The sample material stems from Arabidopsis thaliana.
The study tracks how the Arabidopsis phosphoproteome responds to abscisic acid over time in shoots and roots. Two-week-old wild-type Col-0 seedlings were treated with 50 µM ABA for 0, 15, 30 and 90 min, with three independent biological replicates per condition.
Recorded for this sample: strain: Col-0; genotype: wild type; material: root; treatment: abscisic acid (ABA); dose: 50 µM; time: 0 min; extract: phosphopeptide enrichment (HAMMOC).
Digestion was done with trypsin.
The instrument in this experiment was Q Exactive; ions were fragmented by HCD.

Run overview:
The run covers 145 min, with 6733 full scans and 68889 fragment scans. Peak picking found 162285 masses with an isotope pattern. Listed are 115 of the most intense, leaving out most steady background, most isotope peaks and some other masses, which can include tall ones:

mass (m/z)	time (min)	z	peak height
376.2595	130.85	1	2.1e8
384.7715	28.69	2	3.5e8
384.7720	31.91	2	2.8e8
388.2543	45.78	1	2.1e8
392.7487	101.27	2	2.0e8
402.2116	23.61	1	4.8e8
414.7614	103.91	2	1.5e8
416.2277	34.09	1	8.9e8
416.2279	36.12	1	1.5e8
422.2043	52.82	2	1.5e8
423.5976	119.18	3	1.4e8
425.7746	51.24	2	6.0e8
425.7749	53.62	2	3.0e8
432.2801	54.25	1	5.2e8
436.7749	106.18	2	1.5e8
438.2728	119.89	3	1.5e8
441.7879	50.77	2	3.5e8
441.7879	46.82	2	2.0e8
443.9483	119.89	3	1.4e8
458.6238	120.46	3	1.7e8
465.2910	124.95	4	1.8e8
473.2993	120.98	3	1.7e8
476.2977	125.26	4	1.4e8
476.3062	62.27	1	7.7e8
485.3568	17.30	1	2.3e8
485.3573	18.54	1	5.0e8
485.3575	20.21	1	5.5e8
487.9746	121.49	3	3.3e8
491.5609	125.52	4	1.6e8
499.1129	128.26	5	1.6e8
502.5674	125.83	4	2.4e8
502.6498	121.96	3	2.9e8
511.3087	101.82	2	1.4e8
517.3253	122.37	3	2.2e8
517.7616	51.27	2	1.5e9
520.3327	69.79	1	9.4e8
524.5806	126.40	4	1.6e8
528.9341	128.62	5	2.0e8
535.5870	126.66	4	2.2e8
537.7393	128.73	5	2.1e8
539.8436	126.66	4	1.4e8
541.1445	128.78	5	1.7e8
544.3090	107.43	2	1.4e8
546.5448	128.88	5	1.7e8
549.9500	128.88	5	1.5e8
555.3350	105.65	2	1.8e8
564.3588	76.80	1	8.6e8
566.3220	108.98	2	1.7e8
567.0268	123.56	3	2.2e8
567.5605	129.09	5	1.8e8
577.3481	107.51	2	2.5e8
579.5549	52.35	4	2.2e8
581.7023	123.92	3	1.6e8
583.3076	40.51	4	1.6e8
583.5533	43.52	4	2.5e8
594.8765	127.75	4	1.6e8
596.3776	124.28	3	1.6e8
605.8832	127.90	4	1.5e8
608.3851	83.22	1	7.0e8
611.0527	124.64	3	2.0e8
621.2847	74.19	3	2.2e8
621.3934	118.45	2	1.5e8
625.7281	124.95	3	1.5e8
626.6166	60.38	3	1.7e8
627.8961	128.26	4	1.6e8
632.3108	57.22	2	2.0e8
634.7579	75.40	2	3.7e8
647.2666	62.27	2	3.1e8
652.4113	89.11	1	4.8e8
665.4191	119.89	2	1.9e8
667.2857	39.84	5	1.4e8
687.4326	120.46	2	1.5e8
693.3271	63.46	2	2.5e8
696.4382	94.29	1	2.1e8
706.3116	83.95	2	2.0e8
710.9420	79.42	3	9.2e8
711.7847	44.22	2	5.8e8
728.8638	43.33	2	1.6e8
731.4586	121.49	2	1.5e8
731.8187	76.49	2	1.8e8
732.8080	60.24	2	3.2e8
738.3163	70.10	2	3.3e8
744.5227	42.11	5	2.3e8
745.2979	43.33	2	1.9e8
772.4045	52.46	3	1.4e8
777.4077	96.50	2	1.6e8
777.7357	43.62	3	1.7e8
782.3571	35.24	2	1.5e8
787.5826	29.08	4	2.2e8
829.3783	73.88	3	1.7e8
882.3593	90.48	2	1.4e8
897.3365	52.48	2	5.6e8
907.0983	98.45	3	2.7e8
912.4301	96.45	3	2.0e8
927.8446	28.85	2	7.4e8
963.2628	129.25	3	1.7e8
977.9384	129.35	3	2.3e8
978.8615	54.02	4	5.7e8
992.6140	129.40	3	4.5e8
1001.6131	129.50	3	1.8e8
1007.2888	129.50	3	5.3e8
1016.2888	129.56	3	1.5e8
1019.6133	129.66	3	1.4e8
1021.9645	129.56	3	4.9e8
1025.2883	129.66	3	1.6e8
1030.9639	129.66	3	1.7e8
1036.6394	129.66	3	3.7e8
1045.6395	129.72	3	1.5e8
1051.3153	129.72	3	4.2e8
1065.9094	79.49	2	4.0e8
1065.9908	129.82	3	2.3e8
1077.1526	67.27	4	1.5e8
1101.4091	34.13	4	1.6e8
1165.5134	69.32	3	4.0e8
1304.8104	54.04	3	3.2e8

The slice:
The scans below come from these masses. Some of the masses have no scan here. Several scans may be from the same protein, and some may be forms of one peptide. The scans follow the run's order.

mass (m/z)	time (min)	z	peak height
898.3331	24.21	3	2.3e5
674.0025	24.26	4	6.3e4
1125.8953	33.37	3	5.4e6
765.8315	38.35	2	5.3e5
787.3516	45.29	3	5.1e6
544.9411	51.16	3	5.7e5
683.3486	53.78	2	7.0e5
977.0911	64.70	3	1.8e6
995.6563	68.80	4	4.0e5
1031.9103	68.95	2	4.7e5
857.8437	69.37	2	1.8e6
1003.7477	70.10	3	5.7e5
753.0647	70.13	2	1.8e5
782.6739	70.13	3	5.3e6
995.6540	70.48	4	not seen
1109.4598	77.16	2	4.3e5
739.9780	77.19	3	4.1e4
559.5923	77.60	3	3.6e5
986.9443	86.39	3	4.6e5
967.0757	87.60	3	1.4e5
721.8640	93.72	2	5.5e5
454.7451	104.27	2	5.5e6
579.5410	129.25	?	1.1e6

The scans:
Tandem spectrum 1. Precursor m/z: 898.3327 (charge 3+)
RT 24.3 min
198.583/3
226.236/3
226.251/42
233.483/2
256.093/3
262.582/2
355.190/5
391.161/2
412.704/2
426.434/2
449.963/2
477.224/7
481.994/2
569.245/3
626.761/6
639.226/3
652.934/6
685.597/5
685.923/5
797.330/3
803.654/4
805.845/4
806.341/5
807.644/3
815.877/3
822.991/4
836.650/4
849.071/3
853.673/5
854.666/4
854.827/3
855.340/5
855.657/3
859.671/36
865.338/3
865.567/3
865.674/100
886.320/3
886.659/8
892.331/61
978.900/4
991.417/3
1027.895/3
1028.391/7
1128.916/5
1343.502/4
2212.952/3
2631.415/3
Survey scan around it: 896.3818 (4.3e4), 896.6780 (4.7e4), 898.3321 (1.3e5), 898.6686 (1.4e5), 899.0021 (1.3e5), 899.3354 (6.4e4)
Peak identities: y6 2+ at 355.19 | y7 2+ +D at 412.70 | y8 2+ +E at 477.22 | y14 2+ at 854.83 | y18 2+ at 1027.90 | y20 2+ +SD at 1128.92 | b6 at 639.23 | b13 at 1343.50 | y10-H3PO4 2+ at 569.25 | y11-H3PO4 2+ at 626.76 | y14-H3PO4 2+ at 805.85 | y18-H3PO4 2+ at 978.90 | b3-H2O at 256.09 | b17-H3PO4 2+ at 886.32 | parent-H3PO4 3+ at 865.67 | parent-H2O 3+ at 892.33 | y14-H3PO4 2+ isotope at 806.34 | y18 2+ isotope at 1028.39
Candidate: EGSYSDGSSDSRDDS(+79.97)DEDRGYASR
Reliability: 90%
Also possible: none close

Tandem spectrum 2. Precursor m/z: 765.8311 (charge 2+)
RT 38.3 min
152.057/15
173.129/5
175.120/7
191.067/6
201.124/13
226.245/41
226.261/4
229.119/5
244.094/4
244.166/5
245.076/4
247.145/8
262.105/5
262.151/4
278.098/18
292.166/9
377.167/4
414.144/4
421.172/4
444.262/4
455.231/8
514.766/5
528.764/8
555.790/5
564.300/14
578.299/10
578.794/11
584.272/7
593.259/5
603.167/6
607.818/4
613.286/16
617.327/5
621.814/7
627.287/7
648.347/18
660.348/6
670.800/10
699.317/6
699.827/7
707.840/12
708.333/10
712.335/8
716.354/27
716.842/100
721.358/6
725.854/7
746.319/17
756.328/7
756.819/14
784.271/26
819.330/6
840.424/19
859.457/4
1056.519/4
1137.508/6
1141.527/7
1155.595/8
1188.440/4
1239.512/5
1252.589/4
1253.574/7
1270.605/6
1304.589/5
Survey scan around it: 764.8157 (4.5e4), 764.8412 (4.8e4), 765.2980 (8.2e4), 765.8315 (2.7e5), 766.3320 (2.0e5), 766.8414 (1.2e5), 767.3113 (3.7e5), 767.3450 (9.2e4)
Peak identities: y2 +GD at 191.07 | y3 +S at 278.10 | y4 +V at 377.17 | y7 +KS(+79.97)F at 819.33 | y10 +YEQ at 1239.51 | b2 +KY at 292.17 | b3 +Y at 455.23 | b4 +E at 584.27 | b5 +Q at 712.34 | b6 +K at 840.42 | b9 +S(+79.97)FV at 1253.57 | b9 2+ at 627.29 | b10 2+ +S at 670.80 | b11 2+ +G at 699.32 | y6-H3PO4 at 593.26 | y7-H3PO4 at 721.36 | y10-H3PO4 at 1141.53 | y11-H3PO4 at 1304.59 | b8-H3PO4 at 1056.52 | b8-H3PO4 2+ at 528.76 | b9-H3PO4 at 1155.60 | b9-H3PO4 2+ at 578.30 | b10-H3PO4 2+ at 621.81 | parent-H3PO4 2+ at 716.84 | parent-H2O 2+ at 756.82 | int FV at 247.15 | int S(+79.97)FV at 414.14 | int YEQ at 421.17
Candidate: KYYEQKS(+79.97)FVSGD
Reliability: 99%
Also possible: none close

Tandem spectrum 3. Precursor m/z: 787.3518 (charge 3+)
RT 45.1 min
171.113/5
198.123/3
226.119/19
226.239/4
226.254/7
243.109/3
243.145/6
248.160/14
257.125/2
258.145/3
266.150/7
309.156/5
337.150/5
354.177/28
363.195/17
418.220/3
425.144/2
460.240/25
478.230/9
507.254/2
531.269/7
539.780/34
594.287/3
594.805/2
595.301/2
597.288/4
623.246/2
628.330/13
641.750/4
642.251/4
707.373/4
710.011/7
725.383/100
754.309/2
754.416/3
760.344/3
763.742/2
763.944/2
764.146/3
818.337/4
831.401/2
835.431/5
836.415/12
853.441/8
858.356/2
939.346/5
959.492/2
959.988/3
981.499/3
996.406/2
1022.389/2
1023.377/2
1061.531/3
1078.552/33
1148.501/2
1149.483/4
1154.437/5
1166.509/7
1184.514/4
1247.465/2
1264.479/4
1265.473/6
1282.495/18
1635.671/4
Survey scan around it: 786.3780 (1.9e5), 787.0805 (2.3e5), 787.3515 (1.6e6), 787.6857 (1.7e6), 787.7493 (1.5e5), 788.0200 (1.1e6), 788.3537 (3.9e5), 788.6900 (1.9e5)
Peak identities: y2 +TK at 248.16 | y4 +PD at 460.24 | y6 +PA at 628.33 | y7 +P at 725.38 | y7 2+ at 363.20 | y8 +Q at 853.44 | y9 +Q at 981.50 | y10 +P at 1078.55 | y10 2+ at 539.78 | b2 +GI at 171.11 | b3 +S at 258.15 | b4 +S(+79.97) at 425.14 | b6 +PT at 623.25 | b9 +SND at 939.35 | b11 +TN at 1154.44 | b12 +Q at 1282.50 | b15 +PQQ at 1635.67 | y7-H2O at 707.37 | y8-H2O at 835.43 | y8-NH3 at 836.42 | y8-H2O 2+ at 418.22 | y10-NH3 at 1061.53 | y11-H2O 2+ at 594.81 | y11-NH3 2+ at 595.30 | b10-H2O at 1022.39 | b12-H3PO4 at 1184.51 | b12-H2O at 1264.48 | b12-NH3 at 1265.47 | int QP-CO at 198.12 | int QP at 226.12 | int NQ at 243.11 | int QQ at 257.13 | int PPA at 266.15 | int QPQ at 354.18 | int PPAPD at 478.23
Candidate: GISS(+79.97)PTSNDTNQPQQPPAPDTK
Reliability: 95%
Also possible: none close

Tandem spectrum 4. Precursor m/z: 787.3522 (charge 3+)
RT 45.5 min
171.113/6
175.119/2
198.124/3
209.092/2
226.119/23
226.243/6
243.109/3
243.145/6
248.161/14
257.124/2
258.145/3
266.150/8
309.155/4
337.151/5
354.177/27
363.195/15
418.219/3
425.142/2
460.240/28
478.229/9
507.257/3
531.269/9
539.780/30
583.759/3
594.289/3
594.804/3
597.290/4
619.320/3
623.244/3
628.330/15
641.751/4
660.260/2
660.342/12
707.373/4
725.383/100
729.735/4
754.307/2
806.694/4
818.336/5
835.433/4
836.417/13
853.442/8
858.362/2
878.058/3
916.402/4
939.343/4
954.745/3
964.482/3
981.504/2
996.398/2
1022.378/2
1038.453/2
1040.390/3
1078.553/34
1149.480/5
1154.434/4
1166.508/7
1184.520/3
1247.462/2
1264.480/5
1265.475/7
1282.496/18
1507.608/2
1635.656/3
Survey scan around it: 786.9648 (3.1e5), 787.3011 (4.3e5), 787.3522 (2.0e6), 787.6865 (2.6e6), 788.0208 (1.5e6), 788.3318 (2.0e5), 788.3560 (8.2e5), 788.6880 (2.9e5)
The same precursor as scan 3 and at about the same time. Recurring here: scan 3's y4, y6, y7, y7 2+, y8, y9, y10 and y10 2+.
Peak identities: y2 +TK at 248.16 | y4 +PD at 460.24 | y6 +PA at 628.33 | y7 +P at 725.38 | y7 2+ at 363.20 | y8 +Q at 853.44 | y9 +Q at 981.50 | y10 +P at 1078.55 | y10 2+ at 539.78 | b2 +GI at 171.11 | b3 +S at 258.15 | b4 +S(+79.97) at 425.14 | b6 +PT at 623.24 | b9 +SND at 939.34 | b10 +T at 1040.39 | b11 +N at 1154.43 | b12 +Q at 1282.50 | b14 +PQ at 1507.61 | b15 +Q at 1635.66 | y7-H2O at 707.37 | y8-H2O at 835.43 | y8-NH3 at 836.42 | y8-H2O 2+ at 418.22 | y9-NH3 at 964.48 | y11-H2O 2+ at 594.80 | b10-H2O at 1022.38 | b12-H3PO4 at 1184.52 | b12-H2O at 1264.48 | b12-NH3 at 1265.48 | int QP-CO at 198.12 | int QP at 226.12 | int NQ at 243.11 | int QQ at 257.12 | int PPA at 266.15 | int QPQ at 354.18 | int PPAPD at 478.23 | int PQQPPA at 619.32
Candidate: GISS(+79.97)PTSNDTNQPQQPPAPDTK
Reliability: 95%
Also possible: none close

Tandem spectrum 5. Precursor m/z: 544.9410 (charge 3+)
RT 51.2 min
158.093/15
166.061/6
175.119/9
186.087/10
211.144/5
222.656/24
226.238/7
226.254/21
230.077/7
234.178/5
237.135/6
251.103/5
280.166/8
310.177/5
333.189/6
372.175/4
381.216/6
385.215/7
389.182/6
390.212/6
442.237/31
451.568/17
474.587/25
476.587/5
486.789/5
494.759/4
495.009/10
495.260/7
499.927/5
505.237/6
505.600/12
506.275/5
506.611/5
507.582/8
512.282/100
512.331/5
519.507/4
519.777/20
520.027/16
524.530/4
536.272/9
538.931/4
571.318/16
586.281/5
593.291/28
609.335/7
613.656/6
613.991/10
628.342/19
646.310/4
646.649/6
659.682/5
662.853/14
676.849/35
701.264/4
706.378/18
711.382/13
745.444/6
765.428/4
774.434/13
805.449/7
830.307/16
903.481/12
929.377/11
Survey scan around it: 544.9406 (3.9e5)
Peak identities: y1 +R at 175.12 | y3 2+ +LR at 222.66 | y4 2+ +D at 280.17 | y9 2+ at 571.32 | y10 2+ +N at 628.34 | b2 +LP at 211.14 | y1-NH3 at 158.09 | y6-H2O 2+ at 385.22 | y11-H3PO4 2+ at 662.85 | y12-H3PO4 2+ at 711.38 | b6-H3PO4 2+ at 310.18 | parent-H3PO4 3+ at 512.28 | parent-H2O 3+ at 538.93
Candidate: LPS(+79.97)NPKEVEDLRR
Reliability: 95%
Also possible: none close

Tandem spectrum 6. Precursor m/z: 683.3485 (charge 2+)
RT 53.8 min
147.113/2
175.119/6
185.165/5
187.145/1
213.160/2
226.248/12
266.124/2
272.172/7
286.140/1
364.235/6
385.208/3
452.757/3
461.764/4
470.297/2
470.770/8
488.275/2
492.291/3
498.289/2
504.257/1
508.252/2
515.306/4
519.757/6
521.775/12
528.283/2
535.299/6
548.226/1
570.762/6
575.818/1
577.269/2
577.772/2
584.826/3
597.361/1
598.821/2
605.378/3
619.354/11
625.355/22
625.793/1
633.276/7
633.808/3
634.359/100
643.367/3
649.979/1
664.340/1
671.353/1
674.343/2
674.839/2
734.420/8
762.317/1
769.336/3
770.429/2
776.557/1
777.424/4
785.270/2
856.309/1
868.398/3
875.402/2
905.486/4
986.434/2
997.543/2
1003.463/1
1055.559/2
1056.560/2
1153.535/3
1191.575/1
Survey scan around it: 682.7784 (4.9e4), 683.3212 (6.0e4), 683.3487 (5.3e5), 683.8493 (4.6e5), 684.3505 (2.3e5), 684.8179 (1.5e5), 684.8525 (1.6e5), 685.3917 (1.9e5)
Peak identities: y1 +R at 175.12 | y4 +PSR at 515.31 | y6 +SS(+79.97) at 769.34 | y7 +V at 868.40 | y9 2+ +GL at 519.76 | y10 +D at 1153.54 | y10 2+ at 577.27 | y11 2+ +L at 633.81 | b2 +VL at 213.16 | b4 +DG at 385.21 | b5 +L at 498.29 | b6 +V at 597.36 | b11 at 1191.58 | y6-H3PO4 at 671.35 | y7-H3PO4 at 770.43 | y9-H3PO4 2+ at 470.77 | y10-H3PO4 at 1055.56 | y10-H3PO4 2+ at 528.28 | y11-H3PO4 2+ at 584.83 | a2 at 185.17 | a5 at 470.30 | parent-H3PO4 2+ at 634.36 | parent-H2O 2+ at 674.34 | parent-NH3 2+ at 674.84 | int LDG at 286.14 | y10 2+ isotope at 577.77 | y10-H3PO4 isotope at 1056.56
Candidate: VLDGLVSS(+79.97)PSRR
Reliability: 75%
Also possible: VLDGLVS(+79.97)SPSRR (20%)
Same sequence; the site is what is uncertain.

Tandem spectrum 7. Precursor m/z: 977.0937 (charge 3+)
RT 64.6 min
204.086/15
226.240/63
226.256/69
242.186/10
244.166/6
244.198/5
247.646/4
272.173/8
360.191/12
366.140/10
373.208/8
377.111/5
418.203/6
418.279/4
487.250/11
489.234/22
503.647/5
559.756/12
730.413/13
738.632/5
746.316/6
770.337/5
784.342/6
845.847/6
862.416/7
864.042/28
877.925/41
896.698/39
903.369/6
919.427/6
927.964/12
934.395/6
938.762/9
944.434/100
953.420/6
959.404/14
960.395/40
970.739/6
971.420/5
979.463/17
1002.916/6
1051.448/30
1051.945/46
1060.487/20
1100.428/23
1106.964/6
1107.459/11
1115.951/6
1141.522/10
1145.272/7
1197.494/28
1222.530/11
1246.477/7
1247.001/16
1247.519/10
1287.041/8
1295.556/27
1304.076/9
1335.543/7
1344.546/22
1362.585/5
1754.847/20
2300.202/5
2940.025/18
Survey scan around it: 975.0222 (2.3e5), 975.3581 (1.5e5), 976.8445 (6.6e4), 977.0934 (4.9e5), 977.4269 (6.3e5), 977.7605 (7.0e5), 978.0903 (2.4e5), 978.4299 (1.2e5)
Peak identities: y3 +PEK at 373.21 | y4 +N at 487.25 | y10 2+ at 559.76 | y12 +ED at 1362.59 | y13 2+ +E at 746.32 | y19 2+ at 1100.43 | y21 2+ +YE at 1246.48 | y23 2+ +PV at 1344.55 | y23 3+ at 896.70 | y24 3+ +L at 934.40 | b2 +KL at 242.19 | b6 at 730.41 | b13 2+ at 784.34 | y17-H3PO4 2+ at 959.40 | y18-H3PO4 2+ at 1002.92 | y19-H3PO4 2+ at 1051.45 | y21-H3PO4 2+ at 1197.49 | y23-H3PO4 2+ at 1295.56 | y23-H2O 2+ at 1335.54 | parent-H3PO4 3+ at 944.43 | parent-NH3 3+ at 971.42 | int PVY at 360.19 | int PVYE at 489.23 | y19-H3PO4 2+ isotope at 1051.95
Candidate: KLPVYEPSLS(+79.97)EDEEDSGSERDNPEK
Reliability: 80%
Also possible: KLPVYEPS(+79.97)LSEDEEDSGSERDNPEK (10%)
Same sequence; the site is what is uncertain.

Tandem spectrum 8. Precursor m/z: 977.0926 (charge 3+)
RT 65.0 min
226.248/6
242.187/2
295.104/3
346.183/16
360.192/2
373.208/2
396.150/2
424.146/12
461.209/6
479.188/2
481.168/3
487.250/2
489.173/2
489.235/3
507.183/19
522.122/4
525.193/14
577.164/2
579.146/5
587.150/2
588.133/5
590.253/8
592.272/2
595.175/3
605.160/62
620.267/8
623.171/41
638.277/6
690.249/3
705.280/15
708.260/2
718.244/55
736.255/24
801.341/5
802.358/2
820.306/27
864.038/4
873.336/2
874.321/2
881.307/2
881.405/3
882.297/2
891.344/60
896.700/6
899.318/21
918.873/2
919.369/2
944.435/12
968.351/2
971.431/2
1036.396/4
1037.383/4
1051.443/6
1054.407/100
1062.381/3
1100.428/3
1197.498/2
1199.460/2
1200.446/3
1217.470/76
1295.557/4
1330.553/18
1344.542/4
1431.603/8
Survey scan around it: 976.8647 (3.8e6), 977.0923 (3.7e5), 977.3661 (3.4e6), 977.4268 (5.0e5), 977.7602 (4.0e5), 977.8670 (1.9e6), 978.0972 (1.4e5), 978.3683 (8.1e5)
Peak identities: y3 +PEK at 373.21 | y4 +N at 487.25 | y19 2+ at 1100.43 | y23 2+ at 1344.54 | y23 3+ at 896.70 | b2 +KL at 242.19 | y15-H2O 2+ at 899.32 | y19-H3PO4 2+ at 1051.44 | y21-H3PO4 2+ at 1197.50 | y23-H3PO4 2+ at 1295.56 | parent-H3PO4 3+ at 944.44
Candidate: KLPVYEPSLSEDEEDS(+79.97)GSERDNPEK
Reliability: 15%
Also possible: KLPVYEPSLSEDEEDSGS(+79.97)ERDNPEK (15%); KLPVYEPS(+79.97)LSEDEEDSGSERDNPEK (15%); KLPVYEPSLS(+79.97)EDEEDSGSERDNPEK (10%)
Same sequence; the site is what is uncertain.

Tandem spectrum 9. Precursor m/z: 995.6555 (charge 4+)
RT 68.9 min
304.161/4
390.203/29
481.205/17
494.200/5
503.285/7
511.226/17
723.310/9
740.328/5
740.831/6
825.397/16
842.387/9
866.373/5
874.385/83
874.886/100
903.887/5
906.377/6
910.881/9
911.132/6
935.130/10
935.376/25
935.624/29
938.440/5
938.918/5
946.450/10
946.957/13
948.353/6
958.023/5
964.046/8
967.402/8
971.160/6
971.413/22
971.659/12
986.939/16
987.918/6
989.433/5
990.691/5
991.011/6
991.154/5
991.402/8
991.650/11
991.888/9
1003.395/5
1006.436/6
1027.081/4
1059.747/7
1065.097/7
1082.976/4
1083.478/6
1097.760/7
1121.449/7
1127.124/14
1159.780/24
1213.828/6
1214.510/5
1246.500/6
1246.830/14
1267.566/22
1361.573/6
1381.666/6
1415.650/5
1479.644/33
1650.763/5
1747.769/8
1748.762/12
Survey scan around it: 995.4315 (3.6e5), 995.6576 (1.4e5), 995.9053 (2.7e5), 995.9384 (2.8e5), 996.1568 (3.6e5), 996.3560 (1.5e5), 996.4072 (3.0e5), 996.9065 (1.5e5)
Peak identities: y2 +ER at 304.16 | y15 2+ at 903.89 | y18 2+ +TKE at 1082.98 | y25 3+ at 964.05 | y28 3+ +GDD at 1059.75 | y29 3+ +N at 1097.76 | y31 3+ +GE at 1159.78 | y33 3+ +FL at 1246.50 | y33 4+ at 935.13 | b3 +IEF at 390.20 | b4 +L at 503.29 | y11-NH3 at 1361.57 | parent-H3PO4 4+ at 971.16 | parent-H2O 4+ at 991.15 | parent-NH3 4+ at 991.40 | y33 4+ isotope at 935.38 | y33 4+ 2nd isotope at 935.62 | parent-H3PO4 4+ isotope at 971.41 | parent-H3PO4 4+ 2nd isotope at 971.66 | parent-NH3 4+ isotope at 991.65 | y18 2+ isotope at 1083.48 | y33 3+ isotope at 1246.83
Candidate: IEFLGENGDDAGS(+79.97)GEEDTKEANNESEEVEDKEEER
Reliability: 85%
Also possible: IEFLGENGDDAGSGEEDT(+79.97)KEANNESEEVEDKEEER (5%)
Same sequence; the site is what is uncertain.

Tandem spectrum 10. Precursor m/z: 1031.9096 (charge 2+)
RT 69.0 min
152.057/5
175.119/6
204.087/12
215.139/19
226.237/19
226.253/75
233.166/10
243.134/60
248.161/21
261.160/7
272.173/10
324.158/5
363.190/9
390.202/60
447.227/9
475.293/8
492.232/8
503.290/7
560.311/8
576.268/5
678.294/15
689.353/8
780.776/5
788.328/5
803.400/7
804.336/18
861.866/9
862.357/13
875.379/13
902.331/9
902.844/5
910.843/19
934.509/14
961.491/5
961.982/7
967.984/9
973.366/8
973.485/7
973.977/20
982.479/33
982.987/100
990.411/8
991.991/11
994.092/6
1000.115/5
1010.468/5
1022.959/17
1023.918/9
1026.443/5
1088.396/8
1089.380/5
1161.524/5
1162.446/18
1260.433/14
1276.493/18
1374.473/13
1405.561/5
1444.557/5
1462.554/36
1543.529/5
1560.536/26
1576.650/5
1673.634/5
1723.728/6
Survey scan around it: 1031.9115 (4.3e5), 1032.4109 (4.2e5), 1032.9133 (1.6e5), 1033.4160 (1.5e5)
Peak identities: y2 +TK at 248.16 | y3 +D at 363.19 | y4 +E at 492.23 | y6 +GE at 678.29 | y8 +GS(+79.97) at 902.33 | y9 +A at 973.37 | y10 +D at 1088.40 | y12 +GD at 1260.43 | y13 +N at 1374.47 | y15 +GE at 1560.54 | y15 2+ at 780.78 | y16 +L at 1673.63 | y17 2+ +F at 910.84 | b2 +IE at 243.13 | b3 +F at 390.20 | b4 +L at 503.29 | b5 +G at 560.31 | b6 +E at 689.35 | b7 +N at 803.40 | b11 at 1161.52 | y8-H3PO4 at 804.34 | y9-H3PO4 at 875.38 | y10-H3PO4 at 990.41 | y12-H3PO4 at 1162.45 | y13-H3PO4 at 1276.49 | y14-H3PO4 at 1405.56 | y15-H3PO4 at 1462.55 | y15-NH3 at 1543.53 | y16-H3PO4 2+ at 788.33 | y17-H3PO4 2+ at 861.87 | a2 at 215.14 | a4 at 475.29 | int FL-CO at 233.17 | int FL at 261.16 | int EFLG at 447.23
Candidate: IEFLGENGDDAGS(+79.97)GEEDTK
Reliability: 99%
Also possible: none close

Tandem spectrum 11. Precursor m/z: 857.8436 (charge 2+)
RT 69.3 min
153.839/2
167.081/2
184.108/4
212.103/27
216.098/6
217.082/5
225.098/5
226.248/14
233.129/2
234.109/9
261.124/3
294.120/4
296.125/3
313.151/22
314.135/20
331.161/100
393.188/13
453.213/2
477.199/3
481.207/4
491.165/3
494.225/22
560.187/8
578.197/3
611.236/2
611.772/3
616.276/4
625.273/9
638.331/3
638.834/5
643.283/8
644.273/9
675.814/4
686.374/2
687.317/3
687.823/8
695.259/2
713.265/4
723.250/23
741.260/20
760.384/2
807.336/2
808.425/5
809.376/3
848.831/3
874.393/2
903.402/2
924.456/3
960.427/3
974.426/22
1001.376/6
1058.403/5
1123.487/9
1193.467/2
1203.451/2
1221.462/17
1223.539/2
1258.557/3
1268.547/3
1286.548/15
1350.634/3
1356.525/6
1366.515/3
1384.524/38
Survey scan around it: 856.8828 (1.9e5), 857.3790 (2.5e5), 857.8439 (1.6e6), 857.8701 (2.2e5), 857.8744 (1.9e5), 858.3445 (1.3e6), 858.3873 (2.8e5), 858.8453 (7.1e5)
Peak identities: y2 +NT at 234.11 | y3 +P at 331.16 | y4 +Y at 494.23 | y8 at 974.43 | b2 +SH at 225.10 | b4 +S(+79.97)V at 491.17 | b5 +S at 578.20 | b6 +Y at 741.26 | b8 +PY at 1001.38 | b9 +G at 1058.40 | b10 +Y at 1221.46 | b10 2+ at 611.24 | b11 +Y at 1384.52 | y2-H2O at 216.10 | y2-NH3 at 217.08 | y3-H2O at 313.15 | y3-NH3 at 314.14 | y4-NH3 at 477.20 | b3-H3PO4 at 294.12 | b4-H3PO4 at 393.19 | b5-H2O at 560.19 | b6-H3PO4 at 643.28 | b6-H2O at 723.25 | b8-H3PO4 at 903.40 | b9-H3PO4 at 960.43 | b10-H3PO4 at 1123.49 | b10-H2O at 1203.45 | b11-H3PO4 at 1286.55 | b11-H2O at 1366.52 | a6 at 713.27 | a10 at 1193.47 | a11 at 1356.53 | parent-H2O 2+ at 848.83 | int PN-CO at 184.11 | int PN at 212.10 | int YP-CO at 233.13 | int YP at 261.12 | int YPYG at 481.21 | int PYGYY at 644.27
Candidate: SHS(+79.97)VSYPYGYYPNT
Reliability: 98%
Also possible: none close

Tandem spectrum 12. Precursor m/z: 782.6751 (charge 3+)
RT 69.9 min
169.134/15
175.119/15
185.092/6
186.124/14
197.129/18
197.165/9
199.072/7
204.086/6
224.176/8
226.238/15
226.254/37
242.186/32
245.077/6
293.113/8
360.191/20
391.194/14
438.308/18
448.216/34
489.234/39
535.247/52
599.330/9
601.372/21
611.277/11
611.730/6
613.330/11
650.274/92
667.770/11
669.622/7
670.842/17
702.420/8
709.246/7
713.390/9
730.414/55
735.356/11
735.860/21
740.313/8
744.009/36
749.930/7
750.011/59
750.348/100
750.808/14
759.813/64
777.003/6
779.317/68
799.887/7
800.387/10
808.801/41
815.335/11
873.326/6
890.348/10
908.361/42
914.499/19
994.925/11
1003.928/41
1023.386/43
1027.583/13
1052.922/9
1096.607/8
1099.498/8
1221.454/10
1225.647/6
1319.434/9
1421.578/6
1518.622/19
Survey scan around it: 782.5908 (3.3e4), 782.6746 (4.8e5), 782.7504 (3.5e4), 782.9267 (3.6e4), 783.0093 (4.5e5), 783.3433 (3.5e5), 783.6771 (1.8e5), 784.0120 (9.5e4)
Peak identities: y1 +R at 175.12 | y3 +SE at 391.19 | y4 +G at 448.22 | y5 +S at 535.25 | y6 +D at 650.27 | y7 +E at 779.32 | y8 +E at 908.36 | y9 +D at 1023.39 | y11 +S(+79.97)E at 1319.43 | y14 2+ +PSL at 808.80 | y15 2+ +E at 873.33 | y18 2+ +PVY at 1052.92 | b2 +KL at 242.19 | b4 +PV at 438.31 | b5 +Y at 601.37 | b6 +E at 730.41 | b8 +PS at 914.50 | b9 +L at 1027.58 | y8-H2O at 890.35 | y11-H3PO4 at 1221.45 | y12-H3PO4 2+ at 667.77 | y13-H3PO4 at 1421.58 | y14-H3PO4 at 1518.62 | y14-H3PO4 2+ at 759.81 | y18-H3PO4 2+ at 1003.93 | b2-H2O at 224.18 | b6-NH3 at 713.39 | b10-H3PO4 at 1096.61 | b11-H3PO4 at 1225.65 | b11-H3PO4 2+ at 613.33 | b12-H3PO4 2+ at 670.84 | b13-H3PO4 2+ at 735.36 | b14-H3PO4 2+ at 799.89 | a6 at 702.42 | parent-H3PO4 3+ at 750.01 | parent-NH3 3+ at 777.00 | int PV-CO at 169.13 | int PS at 185.09 | int PV at 197.13 | int ED at 245.08 | int YE at 293.11 | int PVY at 360.19 | int PVYE at 489.23 | int PSLS(+79.97)ED at 709.25 | parent-H3PO4 3+ isotope at 750.35 | b14-H3PO4 2+ isotope at 800.39
Candidate: KLPVYEPSLS(+79.97)EDEEDSGSER
Reliability: 99%
Also possible: none close

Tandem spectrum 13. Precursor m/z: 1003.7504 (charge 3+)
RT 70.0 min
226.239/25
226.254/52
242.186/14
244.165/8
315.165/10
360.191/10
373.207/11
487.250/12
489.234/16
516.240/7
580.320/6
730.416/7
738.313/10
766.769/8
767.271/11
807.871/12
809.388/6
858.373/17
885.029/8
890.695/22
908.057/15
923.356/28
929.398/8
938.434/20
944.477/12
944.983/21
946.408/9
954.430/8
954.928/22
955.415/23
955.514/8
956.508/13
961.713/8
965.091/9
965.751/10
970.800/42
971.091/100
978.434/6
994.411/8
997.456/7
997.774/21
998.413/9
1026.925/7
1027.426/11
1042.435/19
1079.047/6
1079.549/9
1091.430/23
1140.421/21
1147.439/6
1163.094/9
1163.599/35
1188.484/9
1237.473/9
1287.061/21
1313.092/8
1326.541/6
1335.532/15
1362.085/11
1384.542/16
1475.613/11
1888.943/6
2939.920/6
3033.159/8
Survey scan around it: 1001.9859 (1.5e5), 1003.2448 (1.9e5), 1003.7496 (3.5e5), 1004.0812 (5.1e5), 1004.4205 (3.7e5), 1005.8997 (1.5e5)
Compared with scan 12, this peptide measures about 663.23 Da heavier. The peaks in common include that scan's b2 and b6. Moved by the same mass, divided by the ion's charge: that scan's y14 2+ to 1140.42 (y19 2+ here), y18 2+ to 1384.54 (y23 2+ here).
Peak identities: y3 +PEK at 373.21 | y4 +N at 487.25 | y9 2+ at 516.24 | y19 2+ at 1140.42 | y23 2+ at 1384.54 | y23 3+ at 923.36 | b2 +KL at 242.19 | b6 at 730.42 | y19-H3PO4 2+ at 1091.43 | y21-H3PO4 2+ at 1237.47 | y23-H3PO4 2+ at 1335.53 | parent-H3PO4 3+ at 971.09 | int PVY at 360.19 | int PVYE at 489.23
Candidate: KLPVYEPS(+79.97)LS(+79.97)EDEEDSGSERDNPEK
Reliability: 50%
Also possible: KLPVYEPSLSEDEEDS(+79.97)GS(+79.97)ERDNPEK (15%); KLPVYEPSLS(+79.97)EDEEDS(+79.97)GSERDNPEK (10%); KLPVYEPS(+79.97)LSEDEEDS(+79.97)GSERDNPEK (10%)
Same sequence; the site is what is uncertain.

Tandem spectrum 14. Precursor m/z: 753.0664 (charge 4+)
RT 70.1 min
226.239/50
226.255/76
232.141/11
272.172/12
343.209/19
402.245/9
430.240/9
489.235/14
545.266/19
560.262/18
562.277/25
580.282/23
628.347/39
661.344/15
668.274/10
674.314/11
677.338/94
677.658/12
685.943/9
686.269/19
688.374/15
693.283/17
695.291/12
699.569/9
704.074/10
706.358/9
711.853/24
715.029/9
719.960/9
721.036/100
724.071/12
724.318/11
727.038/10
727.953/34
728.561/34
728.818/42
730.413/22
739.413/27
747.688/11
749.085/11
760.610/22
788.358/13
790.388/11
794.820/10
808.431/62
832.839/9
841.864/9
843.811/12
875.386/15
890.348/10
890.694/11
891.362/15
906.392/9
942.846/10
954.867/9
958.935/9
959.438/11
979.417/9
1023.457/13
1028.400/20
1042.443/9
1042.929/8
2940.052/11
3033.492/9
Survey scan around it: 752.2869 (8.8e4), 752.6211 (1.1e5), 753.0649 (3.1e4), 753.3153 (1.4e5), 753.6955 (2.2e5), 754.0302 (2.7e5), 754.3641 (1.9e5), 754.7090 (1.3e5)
Peak identities: b7 at 686.27 | b13 2+ at 668.27 | b17 2+ at 890.35 | b18 2+ +E at 954.87 | y13-H3PO4 2+ at 788.36 | b14-NH3 2+ at 695.29
Candidate: TASSSDHESQFSAAEDEEDS(+79.97)RRSLMR via the M+1 peak
Reliability: 35%
Also possible: KLPVYEPSLS(+79.97)EDEEDS(+79.97)GSERDNPEK (10%); KLPVYEPSLS(+79.97)EDEEDSGS(+79.97)ERDNPEK (5%)

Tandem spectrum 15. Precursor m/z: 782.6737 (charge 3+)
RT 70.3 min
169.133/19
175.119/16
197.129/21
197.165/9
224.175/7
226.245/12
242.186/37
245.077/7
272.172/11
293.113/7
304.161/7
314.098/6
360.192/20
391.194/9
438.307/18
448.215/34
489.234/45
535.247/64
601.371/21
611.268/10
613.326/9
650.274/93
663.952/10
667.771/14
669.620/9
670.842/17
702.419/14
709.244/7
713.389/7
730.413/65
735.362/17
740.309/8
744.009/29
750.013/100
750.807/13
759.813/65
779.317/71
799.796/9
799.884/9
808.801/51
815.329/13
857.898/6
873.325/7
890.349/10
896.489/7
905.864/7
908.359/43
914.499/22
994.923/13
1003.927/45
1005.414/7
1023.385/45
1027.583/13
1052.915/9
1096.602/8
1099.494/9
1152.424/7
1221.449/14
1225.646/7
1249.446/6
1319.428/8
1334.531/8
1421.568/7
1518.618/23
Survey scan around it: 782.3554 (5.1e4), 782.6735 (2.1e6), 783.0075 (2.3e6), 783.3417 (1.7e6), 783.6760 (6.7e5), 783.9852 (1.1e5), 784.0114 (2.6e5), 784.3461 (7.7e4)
The same precursor as scan 12 and at about the same time. The peaks in common include scan 12's y6, y7, y8, y9, y11, y14 2+, y15 2+ and y18 2+.
Peak identities: y1 +R at 175.12 | y2 +E at 304.16 | y3 +S at 391.19 | y4 +G at 448.22 | y5 +S at 535.25 | y6 +D at 650.27 | y7 +E at 779.32 | y8 +E at 908.36 | y9 +D at 1023.39 | y10 +E at 1152.42 | y11 +S(+79.97) at 1319.43 | y14 2+ +PSL at 808.80 | y15 2+ +E at 873.33 | y18 2+ +PVY at 1052.92 | b2 +KL at 242.19 | b4 +PV at 438.31 | b5 +Y at 601.37 | b6 +E at 730.41 | b8 +PS at 914.50 | b9 +L at 1027.58 | y8-H2O at 890.35 | y11-H3PO4 at 1221.45 | y12-H3PO4 at 1334.53 | y12-H3PO4 2+ at 667.77 | y13-H3PO4 at 1421.57 | y14-H3PO4 at 1518.62 | y14-H3PO4 2+ at 759.81 | y14-H2O 2+ at 799.80 | y16-H3PO4 2+ at 905.86 | y18-H3PO4 2+ at 1003.93 | b2-H2O at 224.18 | b6-NH3 at 713.39 | b8-H2O at 896.49 | b10-H3PO4 at 1096.60 | b11-H3PO4 at 1225.65 | b11-H3PO4 2+ at 613.33 | b12-H3PO4 2+ at 670.84 | b13-H3PO4 2+ at 735.36 | b14-H3PO4 2+ at 799.88 | a6 at 702.42 | parent-H3PO4 3+ at 750.01 | int PV-CO at 169.13 | int PV at 197.13 | int ED at 245.08 | int YE at 293.11 | int PVY at 360.19 | int PVYE at 489.23 | int PSLS(+79.97)ED at 709.24
Candidate: KLPVYEPSLS(+79.97)EDEEDSGSER
Reliability: 99%
Also possible: none close

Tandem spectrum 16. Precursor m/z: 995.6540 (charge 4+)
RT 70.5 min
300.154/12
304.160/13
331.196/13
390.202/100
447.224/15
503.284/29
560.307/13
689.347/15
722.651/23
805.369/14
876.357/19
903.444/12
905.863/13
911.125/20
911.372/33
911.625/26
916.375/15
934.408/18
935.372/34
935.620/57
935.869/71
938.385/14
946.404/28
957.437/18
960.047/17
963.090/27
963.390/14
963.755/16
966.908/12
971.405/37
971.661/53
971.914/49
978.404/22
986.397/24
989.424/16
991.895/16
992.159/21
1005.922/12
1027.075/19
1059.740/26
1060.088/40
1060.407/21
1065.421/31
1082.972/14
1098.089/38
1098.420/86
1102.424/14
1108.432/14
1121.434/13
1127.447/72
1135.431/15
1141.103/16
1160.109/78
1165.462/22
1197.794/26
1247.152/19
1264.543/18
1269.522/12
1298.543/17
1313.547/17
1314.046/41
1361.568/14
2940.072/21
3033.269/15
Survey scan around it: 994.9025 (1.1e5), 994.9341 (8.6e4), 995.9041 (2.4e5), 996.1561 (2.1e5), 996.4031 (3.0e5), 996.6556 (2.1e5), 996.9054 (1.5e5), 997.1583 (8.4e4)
The same precursor as scan 9, but 2 min later. Shared peaks include scan 9's b3, b4, y2, y18 2+ and y28 3+.
Peak identities: y2 +ER at 304.16 | y6 at 805.37 | y7 +E at 934.41 | y18 2+ at 1082.97 | y21 2+ +EED at 1269.52 | y28 3+ at 1059.74 | b3 +IEF at 390.20 | b4 +L at 503.28 | b5 +G at 560.31 | b6 +E at 689.35 | y11-NH3 at 1361.57 | b9-H2O at 957.44
Candidate: IEFLGENGDDAGS(+79.97)GEEDTKEANNESEEVEDKEEER
Reliability: 85%
Also possible: none close

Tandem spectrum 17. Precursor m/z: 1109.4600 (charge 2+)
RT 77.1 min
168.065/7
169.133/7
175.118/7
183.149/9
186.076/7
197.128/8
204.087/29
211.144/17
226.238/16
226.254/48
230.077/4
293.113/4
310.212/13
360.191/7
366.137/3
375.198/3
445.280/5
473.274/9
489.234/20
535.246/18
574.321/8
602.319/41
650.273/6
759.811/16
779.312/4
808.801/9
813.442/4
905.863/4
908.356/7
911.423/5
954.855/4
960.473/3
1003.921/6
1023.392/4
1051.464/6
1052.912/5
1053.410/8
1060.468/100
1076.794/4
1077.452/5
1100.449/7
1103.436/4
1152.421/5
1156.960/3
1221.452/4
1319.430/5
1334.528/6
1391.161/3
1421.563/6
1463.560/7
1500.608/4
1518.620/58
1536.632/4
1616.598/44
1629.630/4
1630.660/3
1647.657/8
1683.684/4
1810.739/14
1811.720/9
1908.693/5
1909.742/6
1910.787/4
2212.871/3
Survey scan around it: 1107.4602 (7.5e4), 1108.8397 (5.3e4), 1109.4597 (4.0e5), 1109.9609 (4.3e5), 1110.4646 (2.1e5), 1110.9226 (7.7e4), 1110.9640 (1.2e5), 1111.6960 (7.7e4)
Compared with scan 15, the neutral mass is about 128.09 Da lighter. Recurring here: scan 15's y6, y7, y8, y9, y10, y11, y14 2+ and y18 2+. Moved by the same mass: scan 15's b4 to 310.21 (b3 here), b5 to 473.27 (b4 here), b6 to 602.32 (b5 here).
Peak identities: y1 +R at 175.12 | y5 at 535.25 | y6 +D at 650.27 | y7 +E at 779.31 | y8 +E at 908.36 | y9 +D at 1023.39 | y10 +E at 1152.42 | y11 +S(+79.97) at 1319.43 | y14 +PSL at 1616.60 | y14 2+ at 808.80 | y16 +YE at 1908.69 | y16 2+ at 954.86 | y18 2+ +PV at 1052.91 | b2 +LP at 211.14 | b3 +V at 310.21 | b4 +Y at 473.27 | b5 +E at 602.32 | b14 at 1683.68 | y11-H3PO4 at 1221.45 | y12-H3PO4 at 1334.53 | y14-H3PO4 at 1518.62 | y14-H3PO4 2+ at 759.81 | y15-H3PO4 at 1647.66 | y16-H3PO4 at 1810.74 | y16-H3PO4 2+ at 905.86 | y18-H3PO4 2+ at 1003.92 | a2 at 183.15 | a4 at 445.28 | a5 at 574.32 | parent-H3PO4 2+ at 1060.47 | parent-H2O 2+ at 1100.45 | int PV-CO at 169.13 | int PV at 197.13 | int YE at 293.11 | int PVY at 360.19 | int PVYE at 489.23 | y18 2+ isotope at 1053.41
Candidate: LPVYEPSLS(+79.97)EDEEDSGSER
Reliability: 99%
Also possible: none close

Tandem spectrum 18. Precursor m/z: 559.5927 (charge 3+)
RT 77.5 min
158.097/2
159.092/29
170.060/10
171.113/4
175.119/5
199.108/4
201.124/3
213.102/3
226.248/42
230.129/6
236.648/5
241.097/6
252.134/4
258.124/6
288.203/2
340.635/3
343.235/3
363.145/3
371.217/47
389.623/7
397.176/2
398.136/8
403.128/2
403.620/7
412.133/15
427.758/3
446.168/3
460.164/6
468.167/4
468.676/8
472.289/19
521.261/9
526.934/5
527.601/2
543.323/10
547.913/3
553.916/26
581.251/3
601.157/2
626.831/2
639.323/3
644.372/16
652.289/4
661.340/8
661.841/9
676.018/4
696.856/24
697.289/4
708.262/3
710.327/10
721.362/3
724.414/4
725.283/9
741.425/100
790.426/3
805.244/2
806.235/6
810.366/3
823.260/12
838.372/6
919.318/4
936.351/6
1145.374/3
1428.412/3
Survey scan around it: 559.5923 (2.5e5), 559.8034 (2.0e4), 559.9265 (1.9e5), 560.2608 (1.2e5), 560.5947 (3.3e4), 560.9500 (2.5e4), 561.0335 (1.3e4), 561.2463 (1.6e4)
Peak identities: y1 +R at 175.12 | y2 +L at 288.20 | y4 +PS at 472.29 | y4 2+ at 236.65 | y5 +A at 543.32 | y6 +T at 644.37 | y7 +P at 741.43 | y7 2+ at 371.22 | y8 2+ +I at 427.76 | y11 2+ +C(+57.02)TH at 626.83 | y12 2+ +S(+79.97) at 710.33 | b2 +WA at 258.12 | b6 at 823.26 | b6 2+ at 412.13 | b7 +I at 936.35 | b7 2+ at 468.68 | y12-H3PO4 2+ at 661.34 | y13-H3PO4 2+ at 696.86 | b6-H3PO4 at 725.28 | b6-H2O at 805.24 | b6-H3PO4 2+ at 363.15 | b6-H2O 2+ at 403.13 | b7-H3PO4 at 838.37 | a2 at 230.13 | parent-H3PO4 3+ at 526.93 | parent-NH3 3+ at 553.92 | int PT-CO at 171.11 | int PT at 199.11 | int SL at 201.12 | imm W at 159.09 | y12-H3PO4 2+ isotope at 661.84
Candidate: WAS(+79.97)C(+57.02)THIPTAPSLR
Reliability: 95%
Also possible: none close

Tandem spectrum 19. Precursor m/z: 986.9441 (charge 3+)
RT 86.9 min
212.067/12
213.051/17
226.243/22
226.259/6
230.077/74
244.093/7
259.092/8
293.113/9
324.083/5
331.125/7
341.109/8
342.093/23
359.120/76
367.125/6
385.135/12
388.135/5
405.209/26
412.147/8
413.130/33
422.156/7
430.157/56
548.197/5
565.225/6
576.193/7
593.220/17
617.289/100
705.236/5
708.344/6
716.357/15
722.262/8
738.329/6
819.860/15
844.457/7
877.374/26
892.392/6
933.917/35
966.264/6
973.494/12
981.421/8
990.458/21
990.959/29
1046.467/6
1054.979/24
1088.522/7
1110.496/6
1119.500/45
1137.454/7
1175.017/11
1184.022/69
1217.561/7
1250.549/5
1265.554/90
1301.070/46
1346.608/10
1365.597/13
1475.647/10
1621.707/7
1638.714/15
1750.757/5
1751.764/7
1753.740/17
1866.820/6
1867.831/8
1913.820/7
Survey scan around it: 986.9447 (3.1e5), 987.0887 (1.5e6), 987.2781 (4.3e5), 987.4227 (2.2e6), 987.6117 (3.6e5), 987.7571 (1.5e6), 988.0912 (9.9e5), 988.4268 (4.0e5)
Peak identities: none
Candidate: unknown
Some peaks fit a peptide that may have been co-isolated: DNEAYEEELLDYEEEDEKVPDSGNK (3+), giving b2 at 230.08 | b3 at 359.12 | y4 at 405.21 | b4 at 430.16 | b5 at 593.22 | y6 at 617.29 | y7 at 716.36 | b6 at 722.26 | y8 at 844.46 | y9 at 973.49 | y10 at 1088.52 | y11 at 1217.56 | y12 at 1346.61 | y13 at 1475.65 | y14 at 1638.71 | y15 at 1753.74 | y16 at 1866.82

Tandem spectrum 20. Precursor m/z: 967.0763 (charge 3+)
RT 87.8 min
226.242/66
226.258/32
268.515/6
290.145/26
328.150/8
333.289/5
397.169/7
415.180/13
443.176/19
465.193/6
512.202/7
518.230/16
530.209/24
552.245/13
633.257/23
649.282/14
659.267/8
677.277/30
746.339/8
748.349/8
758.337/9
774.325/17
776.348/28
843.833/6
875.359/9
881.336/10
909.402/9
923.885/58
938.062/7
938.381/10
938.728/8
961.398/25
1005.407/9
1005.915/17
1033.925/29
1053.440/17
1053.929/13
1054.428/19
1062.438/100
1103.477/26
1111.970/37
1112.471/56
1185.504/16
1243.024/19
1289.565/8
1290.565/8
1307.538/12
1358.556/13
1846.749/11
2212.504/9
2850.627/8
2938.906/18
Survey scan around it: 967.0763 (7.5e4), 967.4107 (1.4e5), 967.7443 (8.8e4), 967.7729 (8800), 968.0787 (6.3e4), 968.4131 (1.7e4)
Peak identities: y2 +DR at 290.15 | y4 +NN at 518.23 | y5 +N(+0.98) at 633.26 | y6 +I at 746.34 | y7 +Y at 909.40 | y9 +HG at 1103.48 | y9 2+ at 552.25 | y10 +W at 1289.57 | y12 2+ +EE at 774.33 | y14 2+ +SD at 875.36 | y15 +P at 1846.75 | y15 2+ at 923.89 | y16 2+ +Y at 1005.41 | y17 2+ +G at 1033.93 | y18 2+ +G at 1062.44 | y19 2+ +V at 1111.97 | y20 2+ +F at 1185.50 | y21 2+ +D at 1243.02 | y22 2+ +E at 1307.54 | y24 3+ +PT at 938.06 | b4 at 415.18 | b5 +D at 530.21 | b6 +F at 677.28 | b7 +V at 776.35 | b10 +GGY at 1053.44 | y18-NH3 2+ at 1053.93 | b4-H2O at 397.17 | b5-H2O at 512.20 | b6-H2O at 659.27 | b7-H2O at 758.34 | a6 at 649.28 | a7 at 748.35 | parent-NH3 3+ at 961.40 | int PTE at 328.15 | int PTED at 443.18 | y16 2+ isotope at 1005.92 | y18-NH3 2+ isotope at 1054.43 | y19 2+ isotope at 1112.47 | y10 isotope at 1290.57
Candidate: SPTEDFVGGYPSDEEWHGYIN(+0.98)NNDR
Reliability: 90%
Also possible: SPTEDFVGGYPSDEEWHGYINNN(+0.98)DR (5%)
Same sequence; the site is what is uncertain.

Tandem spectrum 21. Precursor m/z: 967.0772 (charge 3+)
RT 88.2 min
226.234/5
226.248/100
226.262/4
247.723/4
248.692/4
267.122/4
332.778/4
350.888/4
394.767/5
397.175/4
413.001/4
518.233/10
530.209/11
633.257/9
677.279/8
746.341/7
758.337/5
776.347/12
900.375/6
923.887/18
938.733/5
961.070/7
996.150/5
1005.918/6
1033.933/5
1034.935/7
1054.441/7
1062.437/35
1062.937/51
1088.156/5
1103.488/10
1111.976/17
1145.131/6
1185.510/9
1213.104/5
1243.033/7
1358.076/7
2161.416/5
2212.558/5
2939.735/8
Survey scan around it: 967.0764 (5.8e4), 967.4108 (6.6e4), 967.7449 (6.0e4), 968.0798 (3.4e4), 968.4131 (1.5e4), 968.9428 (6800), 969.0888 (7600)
The same precursor as scan 20 and at about the same time. The peaks in common include that scan's y6, y9, y15 2+, y17 2+, y18 2+, y19 2+, y20 2+ and y21 2+.
Peak identities: y4 at 518.23 | y5 +N(+0.98) at 633.26 | y6 +I at 746.34 | y9 +HGY at 1103.49 | y15 2+ at 923.89 | y17 2+ +GY at 1033.93 | y18 2+ +G at 1062.44 | y19 2+ +V at 1111.98 | y20 2+ +F at 1185.51 | y21 2+ +D at 1243.03 | y23 2+ +TE at 1358.08 | b5 at 530.21 | b6 +F at 677.28 | b7 +V at 776.35 | b4-H2O at 397.18 | b7-H2O at 758.34 | parent-H2O 3+ at 961.07 | y18 2+ isotope at 1062.94
Candidate: SPTEDFVGGYPSDEEWHGYIN(+0.98)NNDR
Reliability: 85%
Also possible: none close

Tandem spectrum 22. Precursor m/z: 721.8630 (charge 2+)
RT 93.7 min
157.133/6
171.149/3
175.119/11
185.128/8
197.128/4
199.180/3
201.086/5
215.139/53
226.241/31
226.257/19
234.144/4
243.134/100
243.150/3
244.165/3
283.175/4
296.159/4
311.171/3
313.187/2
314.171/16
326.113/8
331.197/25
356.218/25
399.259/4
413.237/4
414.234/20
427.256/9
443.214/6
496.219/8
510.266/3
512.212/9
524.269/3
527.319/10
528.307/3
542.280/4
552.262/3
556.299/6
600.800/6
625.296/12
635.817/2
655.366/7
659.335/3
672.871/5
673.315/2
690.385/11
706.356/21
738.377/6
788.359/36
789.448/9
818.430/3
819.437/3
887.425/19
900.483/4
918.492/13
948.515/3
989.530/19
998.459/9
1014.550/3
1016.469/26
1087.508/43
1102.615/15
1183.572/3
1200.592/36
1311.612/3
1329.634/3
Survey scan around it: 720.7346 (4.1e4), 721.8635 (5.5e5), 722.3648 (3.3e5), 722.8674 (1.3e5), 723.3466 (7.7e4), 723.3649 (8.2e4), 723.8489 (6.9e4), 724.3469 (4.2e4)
Peak identities: y2 +SK at 234.14 | y3 +P at 331.20 | y4 +T(+79.97) at 512.21 | y5 +L at 625.30 | y6 +Y at 788.36 | y7 +V at 887.43 | y8 +E at 1016.47 | y9 +A at 1087.51 | y10 +L at 1200.59 | y10 2+ at 600.80 | y11 +E at 1329.63 | b2 +LE at 243.13 | b3 +L at 356.22 | b4 +A at 427.26 | b5 +E at 556.30 | b6 +V at 655.37 | b7 +Y at 818.43 | y3-H2O at 313.19 | y3-NH3 at 314.17 | y4-H3PO4 at 414.23 | y5-H3PO4 at 527.32 | y6-H3PO4 at 690.39 | y7-H3PO4 at 789.45 | y8-H3PO4 at 918.49 | y8-H2O at 998.46 | y9-H3PO4 at 989.53 | y10-H3PO4 at 1102.62 | y10-NH3 at 1183.57 | y11-H2O at 1311.61 | b9-H3PO4 at 1014.55 | a2 at 215.14 | a4 at 399.26 | a5 at 528.31 | parent-H3PO4 2+ at 672.87 | int LA-CO at 157.13 | int LA at 185.13 | int AE at 201.09 | int LAEV at 413.24 | int ELAE at 443.21 | b7 isotope at 819.44
Candidate: LELAEVYLT(+79.97)PSK
Reliability: 99%
Also possible: none close

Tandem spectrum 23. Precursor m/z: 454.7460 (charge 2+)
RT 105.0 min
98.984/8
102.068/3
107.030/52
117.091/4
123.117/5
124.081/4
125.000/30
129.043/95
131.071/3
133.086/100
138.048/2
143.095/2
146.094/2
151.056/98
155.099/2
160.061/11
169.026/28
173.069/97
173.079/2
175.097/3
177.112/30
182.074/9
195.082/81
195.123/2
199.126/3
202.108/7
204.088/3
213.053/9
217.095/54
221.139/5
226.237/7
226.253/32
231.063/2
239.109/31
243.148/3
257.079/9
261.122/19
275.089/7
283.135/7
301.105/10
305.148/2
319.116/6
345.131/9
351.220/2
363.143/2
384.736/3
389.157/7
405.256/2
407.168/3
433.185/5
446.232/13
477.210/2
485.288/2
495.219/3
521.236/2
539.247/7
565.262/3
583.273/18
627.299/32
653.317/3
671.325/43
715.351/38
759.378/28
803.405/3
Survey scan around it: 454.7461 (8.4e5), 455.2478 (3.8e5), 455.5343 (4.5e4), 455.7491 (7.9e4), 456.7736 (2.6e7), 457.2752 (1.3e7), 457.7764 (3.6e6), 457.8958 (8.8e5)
Peak identities: none
Candidate: not identified

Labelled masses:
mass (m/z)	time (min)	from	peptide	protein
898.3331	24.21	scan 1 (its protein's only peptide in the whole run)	EGSYSDGSSDSRDDS(+79.97)DEDRGYASR	VIP5 (rests on one peptide)
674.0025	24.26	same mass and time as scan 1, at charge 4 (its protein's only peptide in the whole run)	EGSYSDGSSDSRDDS(+79.97)DEDRGYASR	VIP5 (rests on one peptide)
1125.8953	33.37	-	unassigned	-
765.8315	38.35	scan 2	KYYEQKS(+79.97)FVSGD	PECT1
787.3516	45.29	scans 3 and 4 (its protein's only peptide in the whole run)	GISS(+79.97)PTSNDTNQPQQPPAPDTK	DTX43 (rests on one peptide)
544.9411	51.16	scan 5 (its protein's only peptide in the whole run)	LPS(+79.97)NPKEVEDLRR	PBL16 (rests on one peptide)
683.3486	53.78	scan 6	VLDGLVSS(+79.97)PSRR (site uncertain)	T24D18.25
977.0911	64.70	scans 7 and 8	KLPVYEPSLS(+79.97)EDEEDSGSERDNPEK (site uncertain)	MNU2
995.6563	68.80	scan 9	IEFLGENGDDAGS(+79.97)GEEDTKEANNESEEVEDKEEER (site uncertain)	hypothetical protein (A0A178UBM4)
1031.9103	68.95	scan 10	IEFLGENGDDAGS(+79.97)GEEDTK	hypothetical protein (A0A178UBM4)
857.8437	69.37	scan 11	SHS(+79.97)VSYPYGYYPNT	NHL domain-containing protein (A0A5S9WTF8)
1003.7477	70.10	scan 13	KLPVYEPS(+79.97)LS(+79.97)EDEEDSGSERDNPEK (site uncertain)	MNU2
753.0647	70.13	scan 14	TASSSDHESQFSAAEDEEDS(+79.97)RRSLMR via the M+1 peak (only a guess)	-
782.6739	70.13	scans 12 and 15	KLPVYEPSLS(+79.97)EDEEDSGSER	MNU2
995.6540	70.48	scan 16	IEFLGENGDDAGS(+79.97)GEEDTKEANNESEEVEDKEEER	hypothetical protein (A0A178UBM4)
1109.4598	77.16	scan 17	LPVYEPSLS(+79.97)EDEEDSGSER	MNU2
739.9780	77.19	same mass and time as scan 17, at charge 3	LPVYEPSLS(+79.97)EDEEDSGSER	MNU2
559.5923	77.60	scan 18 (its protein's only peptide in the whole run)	WAS(+79.97)C(+57.02)THIPTAPSLR	non-specific serine/threonine protein kinase (A0A5S9U1E4) (rests on one peptide)
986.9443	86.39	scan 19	unassigned	-
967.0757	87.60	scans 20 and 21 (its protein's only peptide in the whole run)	SPTEDFVGGYPSDEEWHGYIN(+0.98)NNDR (site uncertain)	PFK5 (rests on one peptide)
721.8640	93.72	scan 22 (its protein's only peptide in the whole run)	LELAEVYLT(+79.97)PSK	PAC1 (rests on one peptide)
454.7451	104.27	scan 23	unassigned	-
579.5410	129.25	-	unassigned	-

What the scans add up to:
- Scans 7, 12, 13, 15 and 17: 3 peptides of Emb|CAB71880.1 (MNU2, Q9FIC2). These scans cover residues 840-864 of its 924 residues. Scan 8 may belong here too.
- Scans 9, 10 and 16: 2 peptides of hypothetical protein (At5g17390, A0A178UBM4). These scans cover residues 38-72 of its 285 residues.